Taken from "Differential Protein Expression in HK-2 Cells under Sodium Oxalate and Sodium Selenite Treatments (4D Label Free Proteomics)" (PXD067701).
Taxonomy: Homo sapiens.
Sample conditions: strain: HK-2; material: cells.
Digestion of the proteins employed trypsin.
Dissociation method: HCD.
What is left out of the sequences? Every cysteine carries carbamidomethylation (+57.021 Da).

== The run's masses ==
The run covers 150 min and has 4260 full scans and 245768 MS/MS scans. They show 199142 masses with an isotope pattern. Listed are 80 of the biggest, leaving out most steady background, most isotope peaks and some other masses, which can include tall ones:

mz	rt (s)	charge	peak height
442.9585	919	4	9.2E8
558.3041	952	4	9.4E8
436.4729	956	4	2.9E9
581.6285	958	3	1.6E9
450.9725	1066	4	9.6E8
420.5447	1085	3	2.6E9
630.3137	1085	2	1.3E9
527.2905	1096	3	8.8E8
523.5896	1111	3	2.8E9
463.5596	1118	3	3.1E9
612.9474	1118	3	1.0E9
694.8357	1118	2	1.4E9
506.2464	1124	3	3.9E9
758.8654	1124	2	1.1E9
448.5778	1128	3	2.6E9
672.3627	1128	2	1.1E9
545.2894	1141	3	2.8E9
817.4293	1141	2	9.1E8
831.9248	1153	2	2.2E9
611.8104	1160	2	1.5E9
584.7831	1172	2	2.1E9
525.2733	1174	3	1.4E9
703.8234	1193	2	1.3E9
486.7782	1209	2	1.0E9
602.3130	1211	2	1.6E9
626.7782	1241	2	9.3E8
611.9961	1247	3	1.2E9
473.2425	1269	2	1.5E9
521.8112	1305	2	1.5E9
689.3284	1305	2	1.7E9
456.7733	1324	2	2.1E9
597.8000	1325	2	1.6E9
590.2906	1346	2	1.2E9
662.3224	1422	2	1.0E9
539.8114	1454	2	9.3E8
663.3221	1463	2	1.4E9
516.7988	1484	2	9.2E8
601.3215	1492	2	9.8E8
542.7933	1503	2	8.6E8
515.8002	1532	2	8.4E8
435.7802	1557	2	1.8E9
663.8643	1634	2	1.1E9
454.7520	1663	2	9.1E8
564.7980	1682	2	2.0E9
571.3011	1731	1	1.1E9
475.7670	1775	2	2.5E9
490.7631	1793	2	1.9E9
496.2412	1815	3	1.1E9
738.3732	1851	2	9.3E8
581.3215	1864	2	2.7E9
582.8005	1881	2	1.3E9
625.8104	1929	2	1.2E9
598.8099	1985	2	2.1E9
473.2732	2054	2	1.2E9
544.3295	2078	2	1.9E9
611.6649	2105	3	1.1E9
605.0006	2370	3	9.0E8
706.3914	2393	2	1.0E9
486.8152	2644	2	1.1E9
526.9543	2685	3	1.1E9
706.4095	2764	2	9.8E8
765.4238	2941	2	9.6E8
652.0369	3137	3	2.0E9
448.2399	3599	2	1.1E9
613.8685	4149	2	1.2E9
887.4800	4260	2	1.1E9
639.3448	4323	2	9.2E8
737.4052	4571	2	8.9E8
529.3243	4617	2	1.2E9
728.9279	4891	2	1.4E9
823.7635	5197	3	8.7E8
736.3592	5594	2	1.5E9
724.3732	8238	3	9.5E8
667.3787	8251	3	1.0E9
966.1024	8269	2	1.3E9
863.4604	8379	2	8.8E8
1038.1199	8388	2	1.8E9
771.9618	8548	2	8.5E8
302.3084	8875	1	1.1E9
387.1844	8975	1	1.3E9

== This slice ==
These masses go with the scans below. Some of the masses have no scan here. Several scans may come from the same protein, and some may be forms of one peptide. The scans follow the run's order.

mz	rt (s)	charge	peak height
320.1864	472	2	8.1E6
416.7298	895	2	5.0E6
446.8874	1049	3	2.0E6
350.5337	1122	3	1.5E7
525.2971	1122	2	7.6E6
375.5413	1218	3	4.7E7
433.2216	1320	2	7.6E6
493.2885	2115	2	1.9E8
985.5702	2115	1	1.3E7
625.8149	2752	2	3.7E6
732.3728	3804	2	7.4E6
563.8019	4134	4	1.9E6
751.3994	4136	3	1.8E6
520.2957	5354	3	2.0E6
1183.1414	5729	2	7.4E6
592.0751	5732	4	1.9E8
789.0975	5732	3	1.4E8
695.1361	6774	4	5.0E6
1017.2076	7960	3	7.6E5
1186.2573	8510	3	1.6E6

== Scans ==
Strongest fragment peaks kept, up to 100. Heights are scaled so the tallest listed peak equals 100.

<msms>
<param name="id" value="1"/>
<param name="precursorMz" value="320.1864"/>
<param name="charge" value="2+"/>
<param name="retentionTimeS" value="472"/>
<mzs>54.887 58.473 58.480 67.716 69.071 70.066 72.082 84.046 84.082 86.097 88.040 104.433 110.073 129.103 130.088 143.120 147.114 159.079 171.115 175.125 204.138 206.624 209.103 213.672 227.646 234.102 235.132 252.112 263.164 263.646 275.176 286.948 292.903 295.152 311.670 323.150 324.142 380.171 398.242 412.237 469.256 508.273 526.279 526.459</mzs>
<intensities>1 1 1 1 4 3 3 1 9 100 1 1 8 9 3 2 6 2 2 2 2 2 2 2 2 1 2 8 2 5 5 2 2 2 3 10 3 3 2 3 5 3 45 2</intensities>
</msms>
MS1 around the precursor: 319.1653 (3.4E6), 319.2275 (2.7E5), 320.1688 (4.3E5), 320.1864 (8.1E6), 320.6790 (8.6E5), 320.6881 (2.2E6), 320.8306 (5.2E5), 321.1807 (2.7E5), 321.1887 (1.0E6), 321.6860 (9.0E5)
Proposed peptides:
* IGGHAGK, 99%
Protein: Malate dehydrogenase, mitochondrial (MDH2, P40926)
Annotated peaks:
86.097: imm. L/I
526.279: y6
323.150: int GGHA
84.082: imm. K-NH3
129.103: y1-H2O
110.073: imm. H
252.112: int GGH
147.114: y1
275.176: y3
263.646: y6 2+
469.256: y5
130.088: y1-NH3
311.670: prec-NH3 2+
412.237: y4
204.138: y2
171.115: b2
143.120: a2
206.624: y4 2+
235.132: y5 2+

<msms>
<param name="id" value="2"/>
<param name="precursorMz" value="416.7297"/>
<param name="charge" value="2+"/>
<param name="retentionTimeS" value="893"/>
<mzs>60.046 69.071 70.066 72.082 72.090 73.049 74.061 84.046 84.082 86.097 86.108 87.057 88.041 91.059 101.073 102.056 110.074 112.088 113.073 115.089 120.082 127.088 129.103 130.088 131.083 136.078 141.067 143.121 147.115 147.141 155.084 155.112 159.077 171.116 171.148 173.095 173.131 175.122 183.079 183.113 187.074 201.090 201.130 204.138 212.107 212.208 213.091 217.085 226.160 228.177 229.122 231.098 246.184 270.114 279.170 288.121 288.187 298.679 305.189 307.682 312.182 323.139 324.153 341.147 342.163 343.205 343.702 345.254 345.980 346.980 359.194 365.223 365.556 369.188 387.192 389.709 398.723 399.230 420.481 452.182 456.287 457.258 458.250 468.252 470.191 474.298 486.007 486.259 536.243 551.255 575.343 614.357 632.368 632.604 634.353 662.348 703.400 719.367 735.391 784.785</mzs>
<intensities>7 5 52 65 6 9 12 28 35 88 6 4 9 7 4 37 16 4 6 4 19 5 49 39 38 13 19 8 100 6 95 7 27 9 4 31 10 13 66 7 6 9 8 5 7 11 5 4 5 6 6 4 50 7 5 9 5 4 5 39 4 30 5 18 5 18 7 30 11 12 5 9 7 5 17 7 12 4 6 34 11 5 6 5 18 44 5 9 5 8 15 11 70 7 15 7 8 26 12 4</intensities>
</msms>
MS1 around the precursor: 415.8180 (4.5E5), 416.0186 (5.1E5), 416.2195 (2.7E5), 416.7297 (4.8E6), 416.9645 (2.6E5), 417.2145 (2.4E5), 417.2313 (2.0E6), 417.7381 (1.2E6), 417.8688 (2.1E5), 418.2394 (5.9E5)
Proposed peptides:
* EAGTEVVK, 99%
Protein: Malate dehydrogenase, mitochondrial (MDH2, P40926)
Annotated peaks:
147.115: y1
632.368: y6
183.079: b2-H2O
72.082: imm. V
246.184: y2
129.103: y1-H2O
474.298: y4
307.682: y6-H2O 2+
130.088: y1-NH3
102.056: a1
84.082: imm. K-NH3
173.095: a2
345.254: y3
84.046: imm. E-H2O
341.147: b4-H2O
470.191: b5-H2O
343.205: y7-H2O 2+
387.192: int GTEV
575.343: y5
74.061: imm. T
614.357: y6-H2O
456.287: y4-H2O
201.090: b2
288.121: int GTE
703.400: y7
270.114: int GTE-H2O
279.170: y5-H2O 2+

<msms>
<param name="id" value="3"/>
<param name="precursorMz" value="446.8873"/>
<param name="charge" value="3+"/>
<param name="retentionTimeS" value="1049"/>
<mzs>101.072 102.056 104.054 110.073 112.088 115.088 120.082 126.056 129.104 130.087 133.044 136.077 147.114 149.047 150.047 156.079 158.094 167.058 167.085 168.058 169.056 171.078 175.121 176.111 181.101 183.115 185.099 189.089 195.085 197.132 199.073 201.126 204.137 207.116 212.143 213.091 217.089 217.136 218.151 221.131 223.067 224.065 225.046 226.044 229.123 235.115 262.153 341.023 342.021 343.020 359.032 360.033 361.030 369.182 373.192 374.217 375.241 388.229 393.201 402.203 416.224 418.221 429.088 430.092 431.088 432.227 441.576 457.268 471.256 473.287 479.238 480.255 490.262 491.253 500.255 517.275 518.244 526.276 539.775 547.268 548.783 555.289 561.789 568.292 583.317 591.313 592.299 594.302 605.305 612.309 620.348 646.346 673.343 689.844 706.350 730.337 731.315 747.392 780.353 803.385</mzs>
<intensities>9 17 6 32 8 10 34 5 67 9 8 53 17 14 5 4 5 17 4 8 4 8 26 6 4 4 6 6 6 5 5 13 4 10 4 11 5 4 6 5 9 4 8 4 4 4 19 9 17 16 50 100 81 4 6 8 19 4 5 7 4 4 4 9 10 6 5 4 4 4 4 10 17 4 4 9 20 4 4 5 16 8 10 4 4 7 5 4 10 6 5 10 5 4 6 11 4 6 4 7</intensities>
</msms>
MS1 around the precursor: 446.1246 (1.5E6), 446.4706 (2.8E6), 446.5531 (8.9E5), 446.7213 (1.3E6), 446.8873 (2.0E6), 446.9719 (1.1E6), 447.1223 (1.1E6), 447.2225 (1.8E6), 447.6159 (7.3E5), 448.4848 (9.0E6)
Proposed peptides:
* ESYRPDTDLSR, 99%
Protein: Cyclin-Y (CCNY, Q8ND76)
Annotated peaks:
136.077: imm. Y
175.121: y1
518.244: b4-H2O
262.153: y2
375.241: y3
490.262: y4
102.056: a1
730.337: b6-H2O
605.305: y10 2+
561.789: y9 2+
480.255: y8 2+
112.088: imm. R-NH3
803.385: y7
591.313: y5
402.203: y7 2+
706.350: y6
189.089: a2
158.094: y1-NH3
199.073: b2-H2O
393.201: y7-H2O 2+
217.089: b2
471.256: y8-H2O 2+
731.315: b6-NH3

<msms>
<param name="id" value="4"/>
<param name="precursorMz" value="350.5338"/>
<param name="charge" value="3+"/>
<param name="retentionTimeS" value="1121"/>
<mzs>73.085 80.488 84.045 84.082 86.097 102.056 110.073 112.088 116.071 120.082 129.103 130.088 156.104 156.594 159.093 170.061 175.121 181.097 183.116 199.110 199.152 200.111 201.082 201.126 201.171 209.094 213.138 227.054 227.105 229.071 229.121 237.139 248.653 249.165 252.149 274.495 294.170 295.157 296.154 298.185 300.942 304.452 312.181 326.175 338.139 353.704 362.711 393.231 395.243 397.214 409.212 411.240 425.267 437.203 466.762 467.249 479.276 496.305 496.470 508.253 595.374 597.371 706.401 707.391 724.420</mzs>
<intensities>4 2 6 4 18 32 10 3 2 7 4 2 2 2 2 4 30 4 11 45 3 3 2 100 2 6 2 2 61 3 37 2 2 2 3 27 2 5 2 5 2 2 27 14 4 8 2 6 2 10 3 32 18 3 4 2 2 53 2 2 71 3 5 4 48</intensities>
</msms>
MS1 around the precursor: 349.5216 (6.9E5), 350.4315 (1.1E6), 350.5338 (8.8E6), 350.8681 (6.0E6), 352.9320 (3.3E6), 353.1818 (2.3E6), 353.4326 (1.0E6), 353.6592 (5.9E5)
Proposed peptides:
* VEPEVAIHR, 99%
Protein: Small ribosomal subunit protein uS10 (RPS20, P60866)
Annotated peaks:
201.126: a2
595.374: y5
227.105: int EP
496.305: y4
724.420: y6
199.110: int EP-CO
229.121: b2
102.056: imm. E
411.240: y7 2+
175.121: y1
274.495: y7 3+
312.181: y2
425.267: y3
86.097: imm. L/I
326.175: b3
397.214: int PEVA
110.073: imm. H
353.704: y6-H2O 2+
84.045: imm. E-H2O
209.094: int EP-H2O
295.157: y2-NH3
706.401: y6-H2O
466.762: y8-H2O 2+
707.391: y6-NH3
112.088: imm. R-NH3
213.138: y3 2+
479.276: y4-NH3
294.170: y2-H2O
248.653: y4 2+
156.594: y2 2+
362.711: y6 2+
467.249: y8-NH3 2+

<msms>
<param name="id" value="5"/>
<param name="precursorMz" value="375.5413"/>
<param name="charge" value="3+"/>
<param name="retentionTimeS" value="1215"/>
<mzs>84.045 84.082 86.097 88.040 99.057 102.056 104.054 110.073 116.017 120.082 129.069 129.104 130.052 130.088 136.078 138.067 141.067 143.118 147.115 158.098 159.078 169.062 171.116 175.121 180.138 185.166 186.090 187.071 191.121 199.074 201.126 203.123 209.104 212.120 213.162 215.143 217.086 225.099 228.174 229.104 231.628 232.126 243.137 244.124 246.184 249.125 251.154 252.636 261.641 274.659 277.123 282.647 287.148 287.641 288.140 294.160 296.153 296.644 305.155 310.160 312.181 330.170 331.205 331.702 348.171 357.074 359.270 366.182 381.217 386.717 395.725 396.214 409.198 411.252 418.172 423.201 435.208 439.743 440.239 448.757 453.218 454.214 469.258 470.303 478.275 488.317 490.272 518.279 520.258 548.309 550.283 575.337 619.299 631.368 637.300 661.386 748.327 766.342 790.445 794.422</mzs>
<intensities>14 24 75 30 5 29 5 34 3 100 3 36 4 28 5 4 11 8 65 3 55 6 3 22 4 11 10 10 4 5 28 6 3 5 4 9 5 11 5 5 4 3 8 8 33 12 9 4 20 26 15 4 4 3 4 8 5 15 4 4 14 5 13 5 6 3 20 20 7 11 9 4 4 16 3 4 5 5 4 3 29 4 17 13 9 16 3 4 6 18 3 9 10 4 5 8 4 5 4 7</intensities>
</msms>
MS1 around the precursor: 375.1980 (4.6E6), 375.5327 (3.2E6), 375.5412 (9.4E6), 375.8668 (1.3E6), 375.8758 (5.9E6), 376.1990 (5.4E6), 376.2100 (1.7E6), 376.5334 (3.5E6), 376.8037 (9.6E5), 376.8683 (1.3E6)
Proposed peptides:
* DLHSPSEIVK, 99%
Protein: Small ribosomal subunit protein uS10 (RPS20, P60866)
Annotated peaks:
86.097: imm. L/I
147.115: y1
129.104: y1-H2O
110.073: imm. H
246.184: y2
88.040: a1
102.056: imm. E
453.218: b4
201.126: a2
130.088: y1-NH3
84.082: imm. K-NH3
359.270: y3
366.182: b3
488.317: y4
84.045: imm. E-H2O
470.303: y4-H2O
619.299: b6-H2O
348.171: b3-H2O
228.174: y2-H2O
435.208: b4-H2O
766.342: b7
637.300: b6
439.743: y8-H2O 2+
330.170: int SEI
748.327: b7-H2O
180.138: y3 2+
440.239: y8-NH3 2+
448.757: y8 2+

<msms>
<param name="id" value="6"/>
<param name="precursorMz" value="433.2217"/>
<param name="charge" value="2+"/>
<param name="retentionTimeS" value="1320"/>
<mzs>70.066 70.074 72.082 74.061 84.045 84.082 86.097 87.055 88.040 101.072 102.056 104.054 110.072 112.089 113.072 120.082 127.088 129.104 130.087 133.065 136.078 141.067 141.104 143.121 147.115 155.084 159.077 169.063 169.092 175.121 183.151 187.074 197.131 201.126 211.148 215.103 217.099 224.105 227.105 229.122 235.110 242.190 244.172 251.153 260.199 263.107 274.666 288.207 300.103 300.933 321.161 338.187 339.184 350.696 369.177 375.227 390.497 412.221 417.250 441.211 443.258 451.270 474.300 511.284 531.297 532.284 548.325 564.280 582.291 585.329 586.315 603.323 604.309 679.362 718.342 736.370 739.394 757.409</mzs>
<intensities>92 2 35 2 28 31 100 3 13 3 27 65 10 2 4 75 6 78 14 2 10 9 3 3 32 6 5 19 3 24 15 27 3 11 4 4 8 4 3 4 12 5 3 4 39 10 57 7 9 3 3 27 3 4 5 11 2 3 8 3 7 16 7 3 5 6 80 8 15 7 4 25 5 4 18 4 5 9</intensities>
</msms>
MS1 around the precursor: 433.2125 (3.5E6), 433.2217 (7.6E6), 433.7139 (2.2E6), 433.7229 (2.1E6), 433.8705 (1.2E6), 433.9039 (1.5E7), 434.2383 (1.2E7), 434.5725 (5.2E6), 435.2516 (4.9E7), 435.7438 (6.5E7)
Proposed peptides:
* EGMPIYR, 99%
Protein: DnaJ homolog subfamily A member 1 (DNAJA1, P31689)
Annotated peaks:
86.097: imm. L/I
70.066: imm. P
548.325: y4
104.054: imm. M
274.666: y4 2+
84.045: imm. E-H2O
187.074: b2
338.187: y2
102.056: a1
175.121: y1
169.063: b2-H2O
451.270: y3
183.151: int PI-CO
136.078: imm. Y
300.103: b3-H2O
531.297: y4-NH3
159.077: a2
679.362: y5
211.148: int PI
321.161: y2-NH3
112.089: imm. R-NH3

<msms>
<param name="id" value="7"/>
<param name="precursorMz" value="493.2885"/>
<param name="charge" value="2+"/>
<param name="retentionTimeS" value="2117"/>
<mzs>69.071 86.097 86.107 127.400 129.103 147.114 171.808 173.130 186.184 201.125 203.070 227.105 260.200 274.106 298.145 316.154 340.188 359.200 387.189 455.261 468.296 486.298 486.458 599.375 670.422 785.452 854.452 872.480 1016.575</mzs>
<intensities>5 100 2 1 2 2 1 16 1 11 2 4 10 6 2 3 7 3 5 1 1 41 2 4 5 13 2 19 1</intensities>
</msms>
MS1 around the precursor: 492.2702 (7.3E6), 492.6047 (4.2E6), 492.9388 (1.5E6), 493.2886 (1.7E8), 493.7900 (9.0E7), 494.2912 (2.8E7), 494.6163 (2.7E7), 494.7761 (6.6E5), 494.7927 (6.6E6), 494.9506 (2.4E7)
Proposed peptides:
* ISDAIPELK, 99%
Protein: Malate dehydrogenase, mitochondrial (MDH2, P40926)
Annotated peaks:
86.097: imm. L/I
486.298: y4
872.480: y8
173.130: a2
785.452: y7
201.125: b2
260.200: y2
340.188: int IPE
274.106: int SDA
670.422: y6
387.189: b4
227.105: int PE
599.375: y5
316.154: b3
298.145: b3-H2O
147.114: y1
129.103: y1-H2O
203.070: int SD

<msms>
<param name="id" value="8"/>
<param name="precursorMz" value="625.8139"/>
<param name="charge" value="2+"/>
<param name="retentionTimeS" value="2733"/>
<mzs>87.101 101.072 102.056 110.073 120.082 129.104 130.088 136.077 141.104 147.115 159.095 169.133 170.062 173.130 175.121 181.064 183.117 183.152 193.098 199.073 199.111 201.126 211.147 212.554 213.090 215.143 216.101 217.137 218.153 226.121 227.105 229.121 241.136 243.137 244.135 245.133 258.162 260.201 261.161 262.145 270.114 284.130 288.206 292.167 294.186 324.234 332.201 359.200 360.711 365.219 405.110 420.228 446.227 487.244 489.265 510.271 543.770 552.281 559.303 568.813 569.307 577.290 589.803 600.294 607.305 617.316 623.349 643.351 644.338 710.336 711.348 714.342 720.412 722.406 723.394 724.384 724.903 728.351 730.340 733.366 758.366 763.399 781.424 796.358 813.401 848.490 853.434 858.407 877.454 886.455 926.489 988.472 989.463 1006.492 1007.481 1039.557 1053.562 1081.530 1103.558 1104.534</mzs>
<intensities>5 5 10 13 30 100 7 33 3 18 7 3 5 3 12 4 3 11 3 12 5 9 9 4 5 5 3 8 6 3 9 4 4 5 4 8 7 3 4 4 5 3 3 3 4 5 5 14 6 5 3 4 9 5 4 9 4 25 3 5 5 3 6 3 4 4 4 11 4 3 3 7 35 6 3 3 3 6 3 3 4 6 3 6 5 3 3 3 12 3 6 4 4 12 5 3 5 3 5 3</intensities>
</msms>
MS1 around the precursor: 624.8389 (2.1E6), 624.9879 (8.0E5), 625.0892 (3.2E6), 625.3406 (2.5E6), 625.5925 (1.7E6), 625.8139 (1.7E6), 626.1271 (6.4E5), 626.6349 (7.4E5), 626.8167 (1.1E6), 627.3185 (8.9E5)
Proposed peptides:
* FPENGFLSPDK, 99%
Protein: DnaJ homolog subfamily A member 1 (DNAJA1, P31689)
Annotated peaks:
129.104: y1-H2O
120.082: imm. F
552.281: y10 2+
147.115: y1
359.200: y3
1006.492: y9
877.454: y8
102.056: imm. E
446.227: y4
245.133: b2
217.137: a2
130.088: y1-NH3
763.399: y7
1103.558: y10
244.135: y2-H2O
988.472: y9-H2O
543.770: y10-NH3 2+
989.463: b9
262.145: y2
559.303: y5

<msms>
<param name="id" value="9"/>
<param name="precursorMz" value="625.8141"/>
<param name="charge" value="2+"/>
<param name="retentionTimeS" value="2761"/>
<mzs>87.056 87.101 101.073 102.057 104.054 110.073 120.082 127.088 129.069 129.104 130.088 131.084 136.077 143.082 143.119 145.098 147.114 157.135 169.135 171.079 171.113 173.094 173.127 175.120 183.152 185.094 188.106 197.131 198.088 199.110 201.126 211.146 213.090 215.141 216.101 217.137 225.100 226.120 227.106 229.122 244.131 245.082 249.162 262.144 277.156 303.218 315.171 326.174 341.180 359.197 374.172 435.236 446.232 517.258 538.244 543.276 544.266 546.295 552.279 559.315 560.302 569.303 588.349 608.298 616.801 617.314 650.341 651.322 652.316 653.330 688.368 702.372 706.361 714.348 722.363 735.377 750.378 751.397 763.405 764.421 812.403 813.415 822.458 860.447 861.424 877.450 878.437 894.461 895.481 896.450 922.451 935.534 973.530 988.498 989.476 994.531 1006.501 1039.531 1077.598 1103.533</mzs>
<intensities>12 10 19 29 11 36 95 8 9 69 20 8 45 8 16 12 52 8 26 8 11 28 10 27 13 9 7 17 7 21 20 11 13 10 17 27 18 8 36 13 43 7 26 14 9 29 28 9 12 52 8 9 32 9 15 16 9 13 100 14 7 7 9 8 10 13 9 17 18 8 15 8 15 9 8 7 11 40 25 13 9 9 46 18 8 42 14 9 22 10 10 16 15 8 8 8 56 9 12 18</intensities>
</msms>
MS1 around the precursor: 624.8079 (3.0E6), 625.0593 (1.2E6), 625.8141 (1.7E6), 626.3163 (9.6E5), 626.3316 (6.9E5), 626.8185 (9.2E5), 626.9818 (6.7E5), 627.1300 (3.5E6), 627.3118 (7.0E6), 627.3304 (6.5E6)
The same precursor as scan 8 and at about the same time. Shared peaks include that scan's y3, y4, y5, y7, y8, y9, y10 and y10 2+.
Proposed peptides:
* FPENGFLSPDK, 99%
Protein: DnaJ homolog subfamily A member 1 (DNAJA1, P31689)
Annotated peaks:
552.279: y10 2+
120.082: imm. F
129.104: y1-H2O
1006.501: y9
359.197: y3
147.114: y1
244.131: y2-H2O
877.450: y8
446.232: y4
102.057: imm. E
217.137: a2
763.405: y7
130.088: y1-NH3
1103.533: y10
543.276: y10-H2O 2+
688.368: y6-H2O
262.144: y2
559.315: y5
87.056: imm. N
341.180: y3-H2O
616.801: prec-H2O 2+
988.498: y9-H2O
989.476: b9
374.172: b3

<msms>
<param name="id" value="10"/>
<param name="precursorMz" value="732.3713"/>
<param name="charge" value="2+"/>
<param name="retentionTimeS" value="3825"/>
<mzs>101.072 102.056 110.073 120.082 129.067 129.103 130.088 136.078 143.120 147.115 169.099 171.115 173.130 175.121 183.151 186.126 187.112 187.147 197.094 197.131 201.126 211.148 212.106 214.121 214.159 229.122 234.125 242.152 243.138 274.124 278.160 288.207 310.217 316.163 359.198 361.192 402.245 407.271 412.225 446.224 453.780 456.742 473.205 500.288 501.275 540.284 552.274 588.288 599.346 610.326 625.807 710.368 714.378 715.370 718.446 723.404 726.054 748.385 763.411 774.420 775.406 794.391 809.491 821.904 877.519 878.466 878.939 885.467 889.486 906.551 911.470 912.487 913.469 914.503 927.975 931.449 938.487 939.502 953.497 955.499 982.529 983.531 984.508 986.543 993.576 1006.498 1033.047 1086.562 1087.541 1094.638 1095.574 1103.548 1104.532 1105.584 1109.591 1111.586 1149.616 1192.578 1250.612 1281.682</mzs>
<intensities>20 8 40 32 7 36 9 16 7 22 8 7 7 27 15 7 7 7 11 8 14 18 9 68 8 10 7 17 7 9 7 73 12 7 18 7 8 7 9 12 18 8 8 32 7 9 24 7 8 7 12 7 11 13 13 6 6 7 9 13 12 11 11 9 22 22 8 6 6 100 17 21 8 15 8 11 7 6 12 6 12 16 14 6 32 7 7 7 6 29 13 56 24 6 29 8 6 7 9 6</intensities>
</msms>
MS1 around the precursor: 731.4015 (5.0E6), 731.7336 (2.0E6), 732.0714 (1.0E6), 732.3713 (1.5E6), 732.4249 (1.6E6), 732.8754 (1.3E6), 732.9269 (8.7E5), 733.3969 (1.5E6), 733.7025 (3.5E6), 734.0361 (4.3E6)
Relative to scan 9, this peptide measures about 213.11 Da heavier. Shared peaks include that scan's y1, y3, y4, y7, y9, y10 and y10 2+.
Proposed peptides:
* VNFPENGFLSPDK, 99%
Protein: DnaJ homolog subfamily A member 1 (DNAJA1, P31689)
Annotated peaks:
214.121: b2
1103.548: y10
129.103: y1-H2O
120.082: imm. F
552.274: y10 2+
147.115: y1
359.198: y3
625.807: y11 2+
446.224: y4
197.094: b2-NH3
130.088: y1-NH3
763.411: y7
1250.612: y11
102.056: imm. E
1006.498: y9
186.126: a2
361.192: b3
1087.541: b10-H2O

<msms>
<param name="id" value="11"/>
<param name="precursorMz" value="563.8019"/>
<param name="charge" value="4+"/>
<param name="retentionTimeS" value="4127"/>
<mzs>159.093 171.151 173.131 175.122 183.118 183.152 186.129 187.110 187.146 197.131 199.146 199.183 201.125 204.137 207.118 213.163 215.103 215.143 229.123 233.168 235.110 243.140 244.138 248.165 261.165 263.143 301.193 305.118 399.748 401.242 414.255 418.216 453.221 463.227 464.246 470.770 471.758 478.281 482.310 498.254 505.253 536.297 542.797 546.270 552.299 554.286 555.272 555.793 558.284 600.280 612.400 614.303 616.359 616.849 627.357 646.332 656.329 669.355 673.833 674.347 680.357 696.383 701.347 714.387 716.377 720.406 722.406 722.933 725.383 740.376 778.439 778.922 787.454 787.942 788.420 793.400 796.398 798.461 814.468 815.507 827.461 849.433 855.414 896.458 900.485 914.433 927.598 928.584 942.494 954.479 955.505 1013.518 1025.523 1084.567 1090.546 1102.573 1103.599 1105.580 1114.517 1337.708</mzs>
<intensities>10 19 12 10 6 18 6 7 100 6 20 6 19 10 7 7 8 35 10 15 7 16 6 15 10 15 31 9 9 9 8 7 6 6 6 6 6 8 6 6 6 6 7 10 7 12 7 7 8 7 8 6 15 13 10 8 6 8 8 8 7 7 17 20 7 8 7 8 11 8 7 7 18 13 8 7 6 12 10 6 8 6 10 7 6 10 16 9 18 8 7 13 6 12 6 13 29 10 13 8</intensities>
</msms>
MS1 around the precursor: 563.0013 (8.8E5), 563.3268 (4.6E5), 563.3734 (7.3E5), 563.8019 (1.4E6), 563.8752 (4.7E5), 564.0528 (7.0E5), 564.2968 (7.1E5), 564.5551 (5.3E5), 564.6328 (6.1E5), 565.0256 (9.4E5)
Proposed peptides:
* TLYDIAHTPGVAADLSHIETK, 99%
Protein: Malate dehydrogenase, mitochondrial (MDH2, P40926)
Annotated peaks:
187.146: a2
215.143: b2
714.387: y6
942.494: y8
248.165: y2
1013.518: y9
1084.567: y10
627.357: y5
827.461: y7
669.355: y13 2+
788.420: y15 2+
1337.708: y13
463.227: y8-NH3 2+
498.254: y9-H2O 2+
197.131: b2-H2O
796.398: b7-H2O

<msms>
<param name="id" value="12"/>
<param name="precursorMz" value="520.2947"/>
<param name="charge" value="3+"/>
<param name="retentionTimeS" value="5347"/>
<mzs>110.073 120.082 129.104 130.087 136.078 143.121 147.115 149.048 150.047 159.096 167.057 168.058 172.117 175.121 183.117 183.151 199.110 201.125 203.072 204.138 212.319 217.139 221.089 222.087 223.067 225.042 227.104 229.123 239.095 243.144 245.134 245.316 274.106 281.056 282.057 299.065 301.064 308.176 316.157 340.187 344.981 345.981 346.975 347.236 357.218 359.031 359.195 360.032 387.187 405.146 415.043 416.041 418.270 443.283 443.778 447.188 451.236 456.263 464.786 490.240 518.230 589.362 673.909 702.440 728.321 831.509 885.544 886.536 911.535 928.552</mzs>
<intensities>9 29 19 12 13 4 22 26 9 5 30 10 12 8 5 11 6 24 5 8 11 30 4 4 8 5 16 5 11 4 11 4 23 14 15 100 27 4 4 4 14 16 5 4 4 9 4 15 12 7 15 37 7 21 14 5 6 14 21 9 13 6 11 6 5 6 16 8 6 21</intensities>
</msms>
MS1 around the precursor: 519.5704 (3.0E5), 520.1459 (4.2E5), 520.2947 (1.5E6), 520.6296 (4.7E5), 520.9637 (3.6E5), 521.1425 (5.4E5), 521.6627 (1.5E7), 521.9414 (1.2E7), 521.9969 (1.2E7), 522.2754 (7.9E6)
Proposed peptides:
* MISDAIPELK(carb)ASIK, 90%
Protein: Malate dehydrogenase, mitochondrial (MDH2, P40926)
Annotated peaks:
217.139: a2
201.125: y4-NH3 2+
274.106: int SDA
147.115: y1
928.552: y8
464.786: y8 2+
129.104: y1-H2O
456.263: y8-NH3 2+
518.230: b5
130.087: y1-NH3
387.187: int ISDA
245.134: b2
490.240: a5
418.270: y4
702.440: y6
831.509: y7
911.535: y8-NH3
589.362: y5
447.188: b4
347.236: y3
340.187: int IPE

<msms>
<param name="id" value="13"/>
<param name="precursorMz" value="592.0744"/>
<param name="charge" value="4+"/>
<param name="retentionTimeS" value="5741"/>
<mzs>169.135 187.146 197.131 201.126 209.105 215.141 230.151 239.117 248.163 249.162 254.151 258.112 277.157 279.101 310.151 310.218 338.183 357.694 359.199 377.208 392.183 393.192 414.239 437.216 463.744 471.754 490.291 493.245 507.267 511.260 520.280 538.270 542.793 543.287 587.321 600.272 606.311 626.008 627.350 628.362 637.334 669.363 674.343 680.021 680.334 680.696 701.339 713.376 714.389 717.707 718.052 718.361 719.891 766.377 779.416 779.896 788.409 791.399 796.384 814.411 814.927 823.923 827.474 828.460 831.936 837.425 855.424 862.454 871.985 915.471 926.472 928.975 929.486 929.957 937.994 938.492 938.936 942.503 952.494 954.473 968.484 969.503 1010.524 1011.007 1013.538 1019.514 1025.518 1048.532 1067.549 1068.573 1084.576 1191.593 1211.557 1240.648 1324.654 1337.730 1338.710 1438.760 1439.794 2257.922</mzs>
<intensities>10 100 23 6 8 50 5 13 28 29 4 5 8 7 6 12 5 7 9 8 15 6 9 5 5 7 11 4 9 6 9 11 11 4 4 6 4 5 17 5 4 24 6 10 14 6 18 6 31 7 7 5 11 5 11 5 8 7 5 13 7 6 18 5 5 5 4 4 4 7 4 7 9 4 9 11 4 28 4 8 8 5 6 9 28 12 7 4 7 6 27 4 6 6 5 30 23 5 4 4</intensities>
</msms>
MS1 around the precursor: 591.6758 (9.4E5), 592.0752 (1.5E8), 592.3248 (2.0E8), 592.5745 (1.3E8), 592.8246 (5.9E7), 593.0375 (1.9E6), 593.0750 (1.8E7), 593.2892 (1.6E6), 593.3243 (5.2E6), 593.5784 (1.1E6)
Compared with scan 11, this peptide measures about 113.09 Da heavier. Shared peaks include scan 11's y6, y7, y8, y9, y10, y13, y13 2+ and y15 2+.
Proposed peptides:
* LTLYDIAHTPGVAADLSHIETK, 99%
Protein: Malate dehydrogenase, mitochondrial (MDH2, P40926)
Annotated peaks:
187.146: a2
215.141: b2
714.389: y6
1337.730: y13
249.162: int LY-CO
1013.538: y9
942.503: y8
248.163: y2
1084.576: y10
669.363: y13 2+
197.131: b2-H2O
827.474: y7
627.350: y5
392.183: int LYD
239.117: int HT
310.218: b3-H2O
1019.514: y19 2+
938.492: b18 2+
542.793: y10 2+
779.416: y15-H2O 2+
719.891: y14 2+
490.291: y4
680.021: y19 3+
414.239: y7 2+
937.994: y18 2+
359.199: y3-H2O
507.267: y9 2+
929.486: b18-H2O 2+
1011.007: y19-NH3 2+
377.208: y3
788.409: y15 2+
209.105: int AH
277.157: int LY
279.101: int YD
1067.549: y10-NH3
814.927: y16-H2O 2+
471.754: y8 2+
717.707: y20 3+
928.975: y18-H2O 2+
357.694: y6 2+
1240.648: y12
1010.524: b9-H2O
201.126: int LS
823.923: y16 2+
393.192: int HTPG
511.260: int PGVAAD
1438.760: y14
626.008: b18 3+
437.216: int DIAH
258.112: int AAD
779.896: y15-NH3 2+
230.151: y2-H2O
587.321: y17 3+
254.151: int PGV
606.311: b5

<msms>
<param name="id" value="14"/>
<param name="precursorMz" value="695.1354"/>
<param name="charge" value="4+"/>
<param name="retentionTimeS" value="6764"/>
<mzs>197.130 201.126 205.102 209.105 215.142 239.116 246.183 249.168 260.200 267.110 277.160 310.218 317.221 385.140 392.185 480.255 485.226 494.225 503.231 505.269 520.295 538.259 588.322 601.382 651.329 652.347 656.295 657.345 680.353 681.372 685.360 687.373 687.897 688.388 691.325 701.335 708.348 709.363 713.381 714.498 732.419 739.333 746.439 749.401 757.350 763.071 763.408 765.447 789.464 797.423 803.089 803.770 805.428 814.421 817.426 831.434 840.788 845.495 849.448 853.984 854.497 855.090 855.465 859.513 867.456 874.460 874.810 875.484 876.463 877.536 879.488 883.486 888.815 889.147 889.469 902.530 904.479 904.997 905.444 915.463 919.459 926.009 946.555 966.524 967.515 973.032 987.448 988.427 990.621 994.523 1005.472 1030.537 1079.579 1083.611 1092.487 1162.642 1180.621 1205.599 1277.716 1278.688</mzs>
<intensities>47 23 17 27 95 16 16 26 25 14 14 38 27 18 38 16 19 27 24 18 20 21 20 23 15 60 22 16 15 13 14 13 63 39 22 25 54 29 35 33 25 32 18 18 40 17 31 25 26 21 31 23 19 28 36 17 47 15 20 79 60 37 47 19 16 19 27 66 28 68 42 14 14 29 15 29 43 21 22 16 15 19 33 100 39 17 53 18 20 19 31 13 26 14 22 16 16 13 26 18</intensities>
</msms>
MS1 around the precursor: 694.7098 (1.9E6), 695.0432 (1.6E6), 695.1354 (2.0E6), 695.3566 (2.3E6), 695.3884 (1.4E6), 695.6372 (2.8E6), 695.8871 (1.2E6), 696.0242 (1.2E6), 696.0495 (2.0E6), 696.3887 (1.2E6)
Relative to scan 13, this peptide measures about 412.24 Da heavier. The peaks in common include scan 13's b2. Shifted by that mass, divided by the ion's charge: scan 13's y3 to 789.464 (y7 here), y4 to 902.530 (y8 here), y9 2+ to 713.381 (y13 2+ here), y13 2+ to 875.484 (y17 2+ here), y14 2+ to 926.009 (y18 2+ here).
Proposed peptides:
* LTLYDIAHTPGVAADLSHIETK(carb)AAVK, 55%
* LTLYDIAHTPGVAADLSHIETKAAVK(carb), 5%
Protein: Malate dehydrogenase, mitochondrial (MDH2, P40926), if the peptide is right
Annotated peaks (top candidate):
215.142: b2
875.484: y17 2+
197.130: b2-H2O
310.218: b3-H2O
817.426: y23 3+
713.381: y13 2+
763.408: y22 3+ iso1
902.530: y8
889.147: y25 3+ iso1
317.221: y3
789.464: y7
797.423: b22 3+
520.295: y9 2+
926.009: y18 2+
994.523: y19 2+
763.071: y22 3+
246.183: y2
888.815: y25 3+

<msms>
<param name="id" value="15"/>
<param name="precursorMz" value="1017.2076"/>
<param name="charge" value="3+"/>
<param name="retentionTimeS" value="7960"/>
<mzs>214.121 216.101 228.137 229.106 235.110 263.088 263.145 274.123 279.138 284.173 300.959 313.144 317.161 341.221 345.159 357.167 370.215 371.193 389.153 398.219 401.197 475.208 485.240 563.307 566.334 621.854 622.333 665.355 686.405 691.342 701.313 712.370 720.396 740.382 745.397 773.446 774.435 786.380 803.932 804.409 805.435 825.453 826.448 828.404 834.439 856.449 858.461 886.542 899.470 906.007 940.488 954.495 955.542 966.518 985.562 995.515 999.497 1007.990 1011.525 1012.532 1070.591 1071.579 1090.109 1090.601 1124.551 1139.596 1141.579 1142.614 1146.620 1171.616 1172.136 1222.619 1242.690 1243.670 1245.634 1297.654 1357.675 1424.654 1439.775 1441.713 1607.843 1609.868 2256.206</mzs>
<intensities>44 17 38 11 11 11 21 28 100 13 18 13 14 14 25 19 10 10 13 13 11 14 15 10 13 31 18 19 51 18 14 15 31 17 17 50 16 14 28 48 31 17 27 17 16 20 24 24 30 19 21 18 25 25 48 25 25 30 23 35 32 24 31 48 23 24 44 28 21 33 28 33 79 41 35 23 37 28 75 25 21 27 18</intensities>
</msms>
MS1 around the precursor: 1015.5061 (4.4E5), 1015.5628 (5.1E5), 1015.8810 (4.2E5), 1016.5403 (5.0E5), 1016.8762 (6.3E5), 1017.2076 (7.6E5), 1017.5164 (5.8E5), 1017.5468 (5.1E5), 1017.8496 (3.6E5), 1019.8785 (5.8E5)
Proposed peptides:
* NVMMETYGNVVSLGLPGSKPDIISQLER picked at isotope +2, 65%
* NVMMETYGN(deam)VVSLGLPGSKPDIISQLER picked at isotope +1, 10%
Protein: Zinc finger protein 250 (ZNF250, P15622), if the peptide is right
Annotated peaks (top candidate):
1439.775: y13
1090.601: y21 2+ iso1
214.121: b2
1171.616: y22 2+
1070.591: y9
1090.109: y21 2+
720.396: y13 2+
805.435: y15 2+
1609.868: y15
345.159: b3
317.161: a3

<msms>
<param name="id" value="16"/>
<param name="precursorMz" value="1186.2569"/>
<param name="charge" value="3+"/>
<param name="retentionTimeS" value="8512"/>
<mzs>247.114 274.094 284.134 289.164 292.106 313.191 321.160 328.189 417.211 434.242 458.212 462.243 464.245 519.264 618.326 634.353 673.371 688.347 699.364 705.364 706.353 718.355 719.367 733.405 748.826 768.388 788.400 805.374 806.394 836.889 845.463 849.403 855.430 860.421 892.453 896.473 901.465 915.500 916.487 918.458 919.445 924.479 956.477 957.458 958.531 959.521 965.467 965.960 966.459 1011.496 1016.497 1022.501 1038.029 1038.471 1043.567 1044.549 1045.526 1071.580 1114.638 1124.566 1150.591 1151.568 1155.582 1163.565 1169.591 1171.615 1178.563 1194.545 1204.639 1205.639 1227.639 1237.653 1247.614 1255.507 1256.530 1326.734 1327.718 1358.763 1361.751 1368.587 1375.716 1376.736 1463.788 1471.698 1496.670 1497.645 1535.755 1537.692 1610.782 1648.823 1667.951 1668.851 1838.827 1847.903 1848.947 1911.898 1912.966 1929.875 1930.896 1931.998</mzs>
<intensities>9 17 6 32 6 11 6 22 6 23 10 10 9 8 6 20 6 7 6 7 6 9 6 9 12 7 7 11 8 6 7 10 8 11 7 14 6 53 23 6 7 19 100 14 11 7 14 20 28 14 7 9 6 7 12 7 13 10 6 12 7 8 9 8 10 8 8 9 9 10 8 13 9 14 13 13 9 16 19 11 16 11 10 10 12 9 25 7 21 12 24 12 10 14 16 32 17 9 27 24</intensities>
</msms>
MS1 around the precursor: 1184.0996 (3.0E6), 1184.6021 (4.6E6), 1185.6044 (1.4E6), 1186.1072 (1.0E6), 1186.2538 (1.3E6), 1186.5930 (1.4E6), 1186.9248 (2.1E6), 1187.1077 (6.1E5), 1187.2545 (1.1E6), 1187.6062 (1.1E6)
Proposed peptides:
* RGEDLFMCMDIQLVEALCGFQKPISTLDNR, 99%
Protein: DnaJ homolog subfamily A member 1 (DNAJA1, P31689)
Annotated peaks:
915.500: y8
289.164: y2
1535.755: y13
1375.716: y12
1848.947: y16
1011.496: b17 2+
1255.507: b10
1496.670: b12
1648.823: y14
1043.567: y9
748.826: b12 2+
1368.587: b11
805.374: b13 2+
849.403: b7
718.355: b6
705.364: y6
768.388: y13 2+
618.326: y5

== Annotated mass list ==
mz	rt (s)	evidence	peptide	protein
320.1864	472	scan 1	IGGHAGK	MDH2
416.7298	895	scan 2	EAGTEVVK	MDH2
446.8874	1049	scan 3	ESYRPDTDLSR	CCNY
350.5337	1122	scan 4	VEPEVAIHR	RPS20
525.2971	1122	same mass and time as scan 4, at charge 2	VEPEVAIHR	RPS20
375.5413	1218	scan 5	DLHSPSEIVK	RPS20
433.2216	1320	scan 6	EGMPIYR	DNAJA1
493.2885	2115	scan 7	ISDAIPELK	MDH2
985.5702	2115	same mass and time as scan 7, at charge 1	ISDAIPELK	MDH2
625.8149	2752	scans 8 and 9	FPENGFLSPDK	DNAJA1
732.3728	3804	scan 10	VNFPENGFLSPDK	DNAJA1
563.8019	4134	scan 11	TLYDIAHTPGVAADLSHIETK	MDH2
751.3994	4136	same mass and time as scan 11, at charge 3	TLYDIAHTPGVAADLSHIETK	MDH2
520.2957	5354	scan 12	MISDAIPELK(carb)ASIK	MDH2
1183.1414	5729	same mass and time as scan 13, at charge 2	LTLYDIAHTPGVAADLSHIETK	MDH2
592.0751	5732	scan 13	LTLYDIAHTPGVAADLSHIETK	MDH2
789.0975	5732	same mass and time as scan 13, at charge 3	LTLYDIAHTPGVAADLSHIETK	MDH2
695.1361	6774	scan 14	LTLYDIAHTPGVAADLSHIETK(carb)AAVK (uncertain)	MDH2, if the peptide is right
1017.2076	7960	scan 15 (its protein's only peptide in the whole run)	NVMMETYGNVVSLGLPGSKPDIISQLER picked at isotope +2 (uncertain)	ZNF250, if the peptide is right (rests on one peptide)
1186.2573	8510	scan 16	RGEDLFMCMDIQLVEALCGFQKPISTLDNR	DNAJA1

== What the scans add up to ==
- Scans 1, 2, 7, 11, 12 and 13: 6 peptides of Malate dehydrogenase, mitochondrial (MDH2, P40926). These scans cover residues 53-74, 197-203, 232-239 and 315-328 of its 338 residues. Scan 14 may belong here too.
- Scans 4 and 5: 2 peptides of Small ribosomal subunit protein uS10 (RPS20, P60866). These scans cover residues 11-19 and 90-99 of its 119 residues.
- Scans 6, 8, 9, 10 and 16: 4 peptides of DnaJ homolog subfamily A member 1 (DNAJA1, P31689). These scans cover residues 254-283, 306-312 and 326-338 of its 397 residues.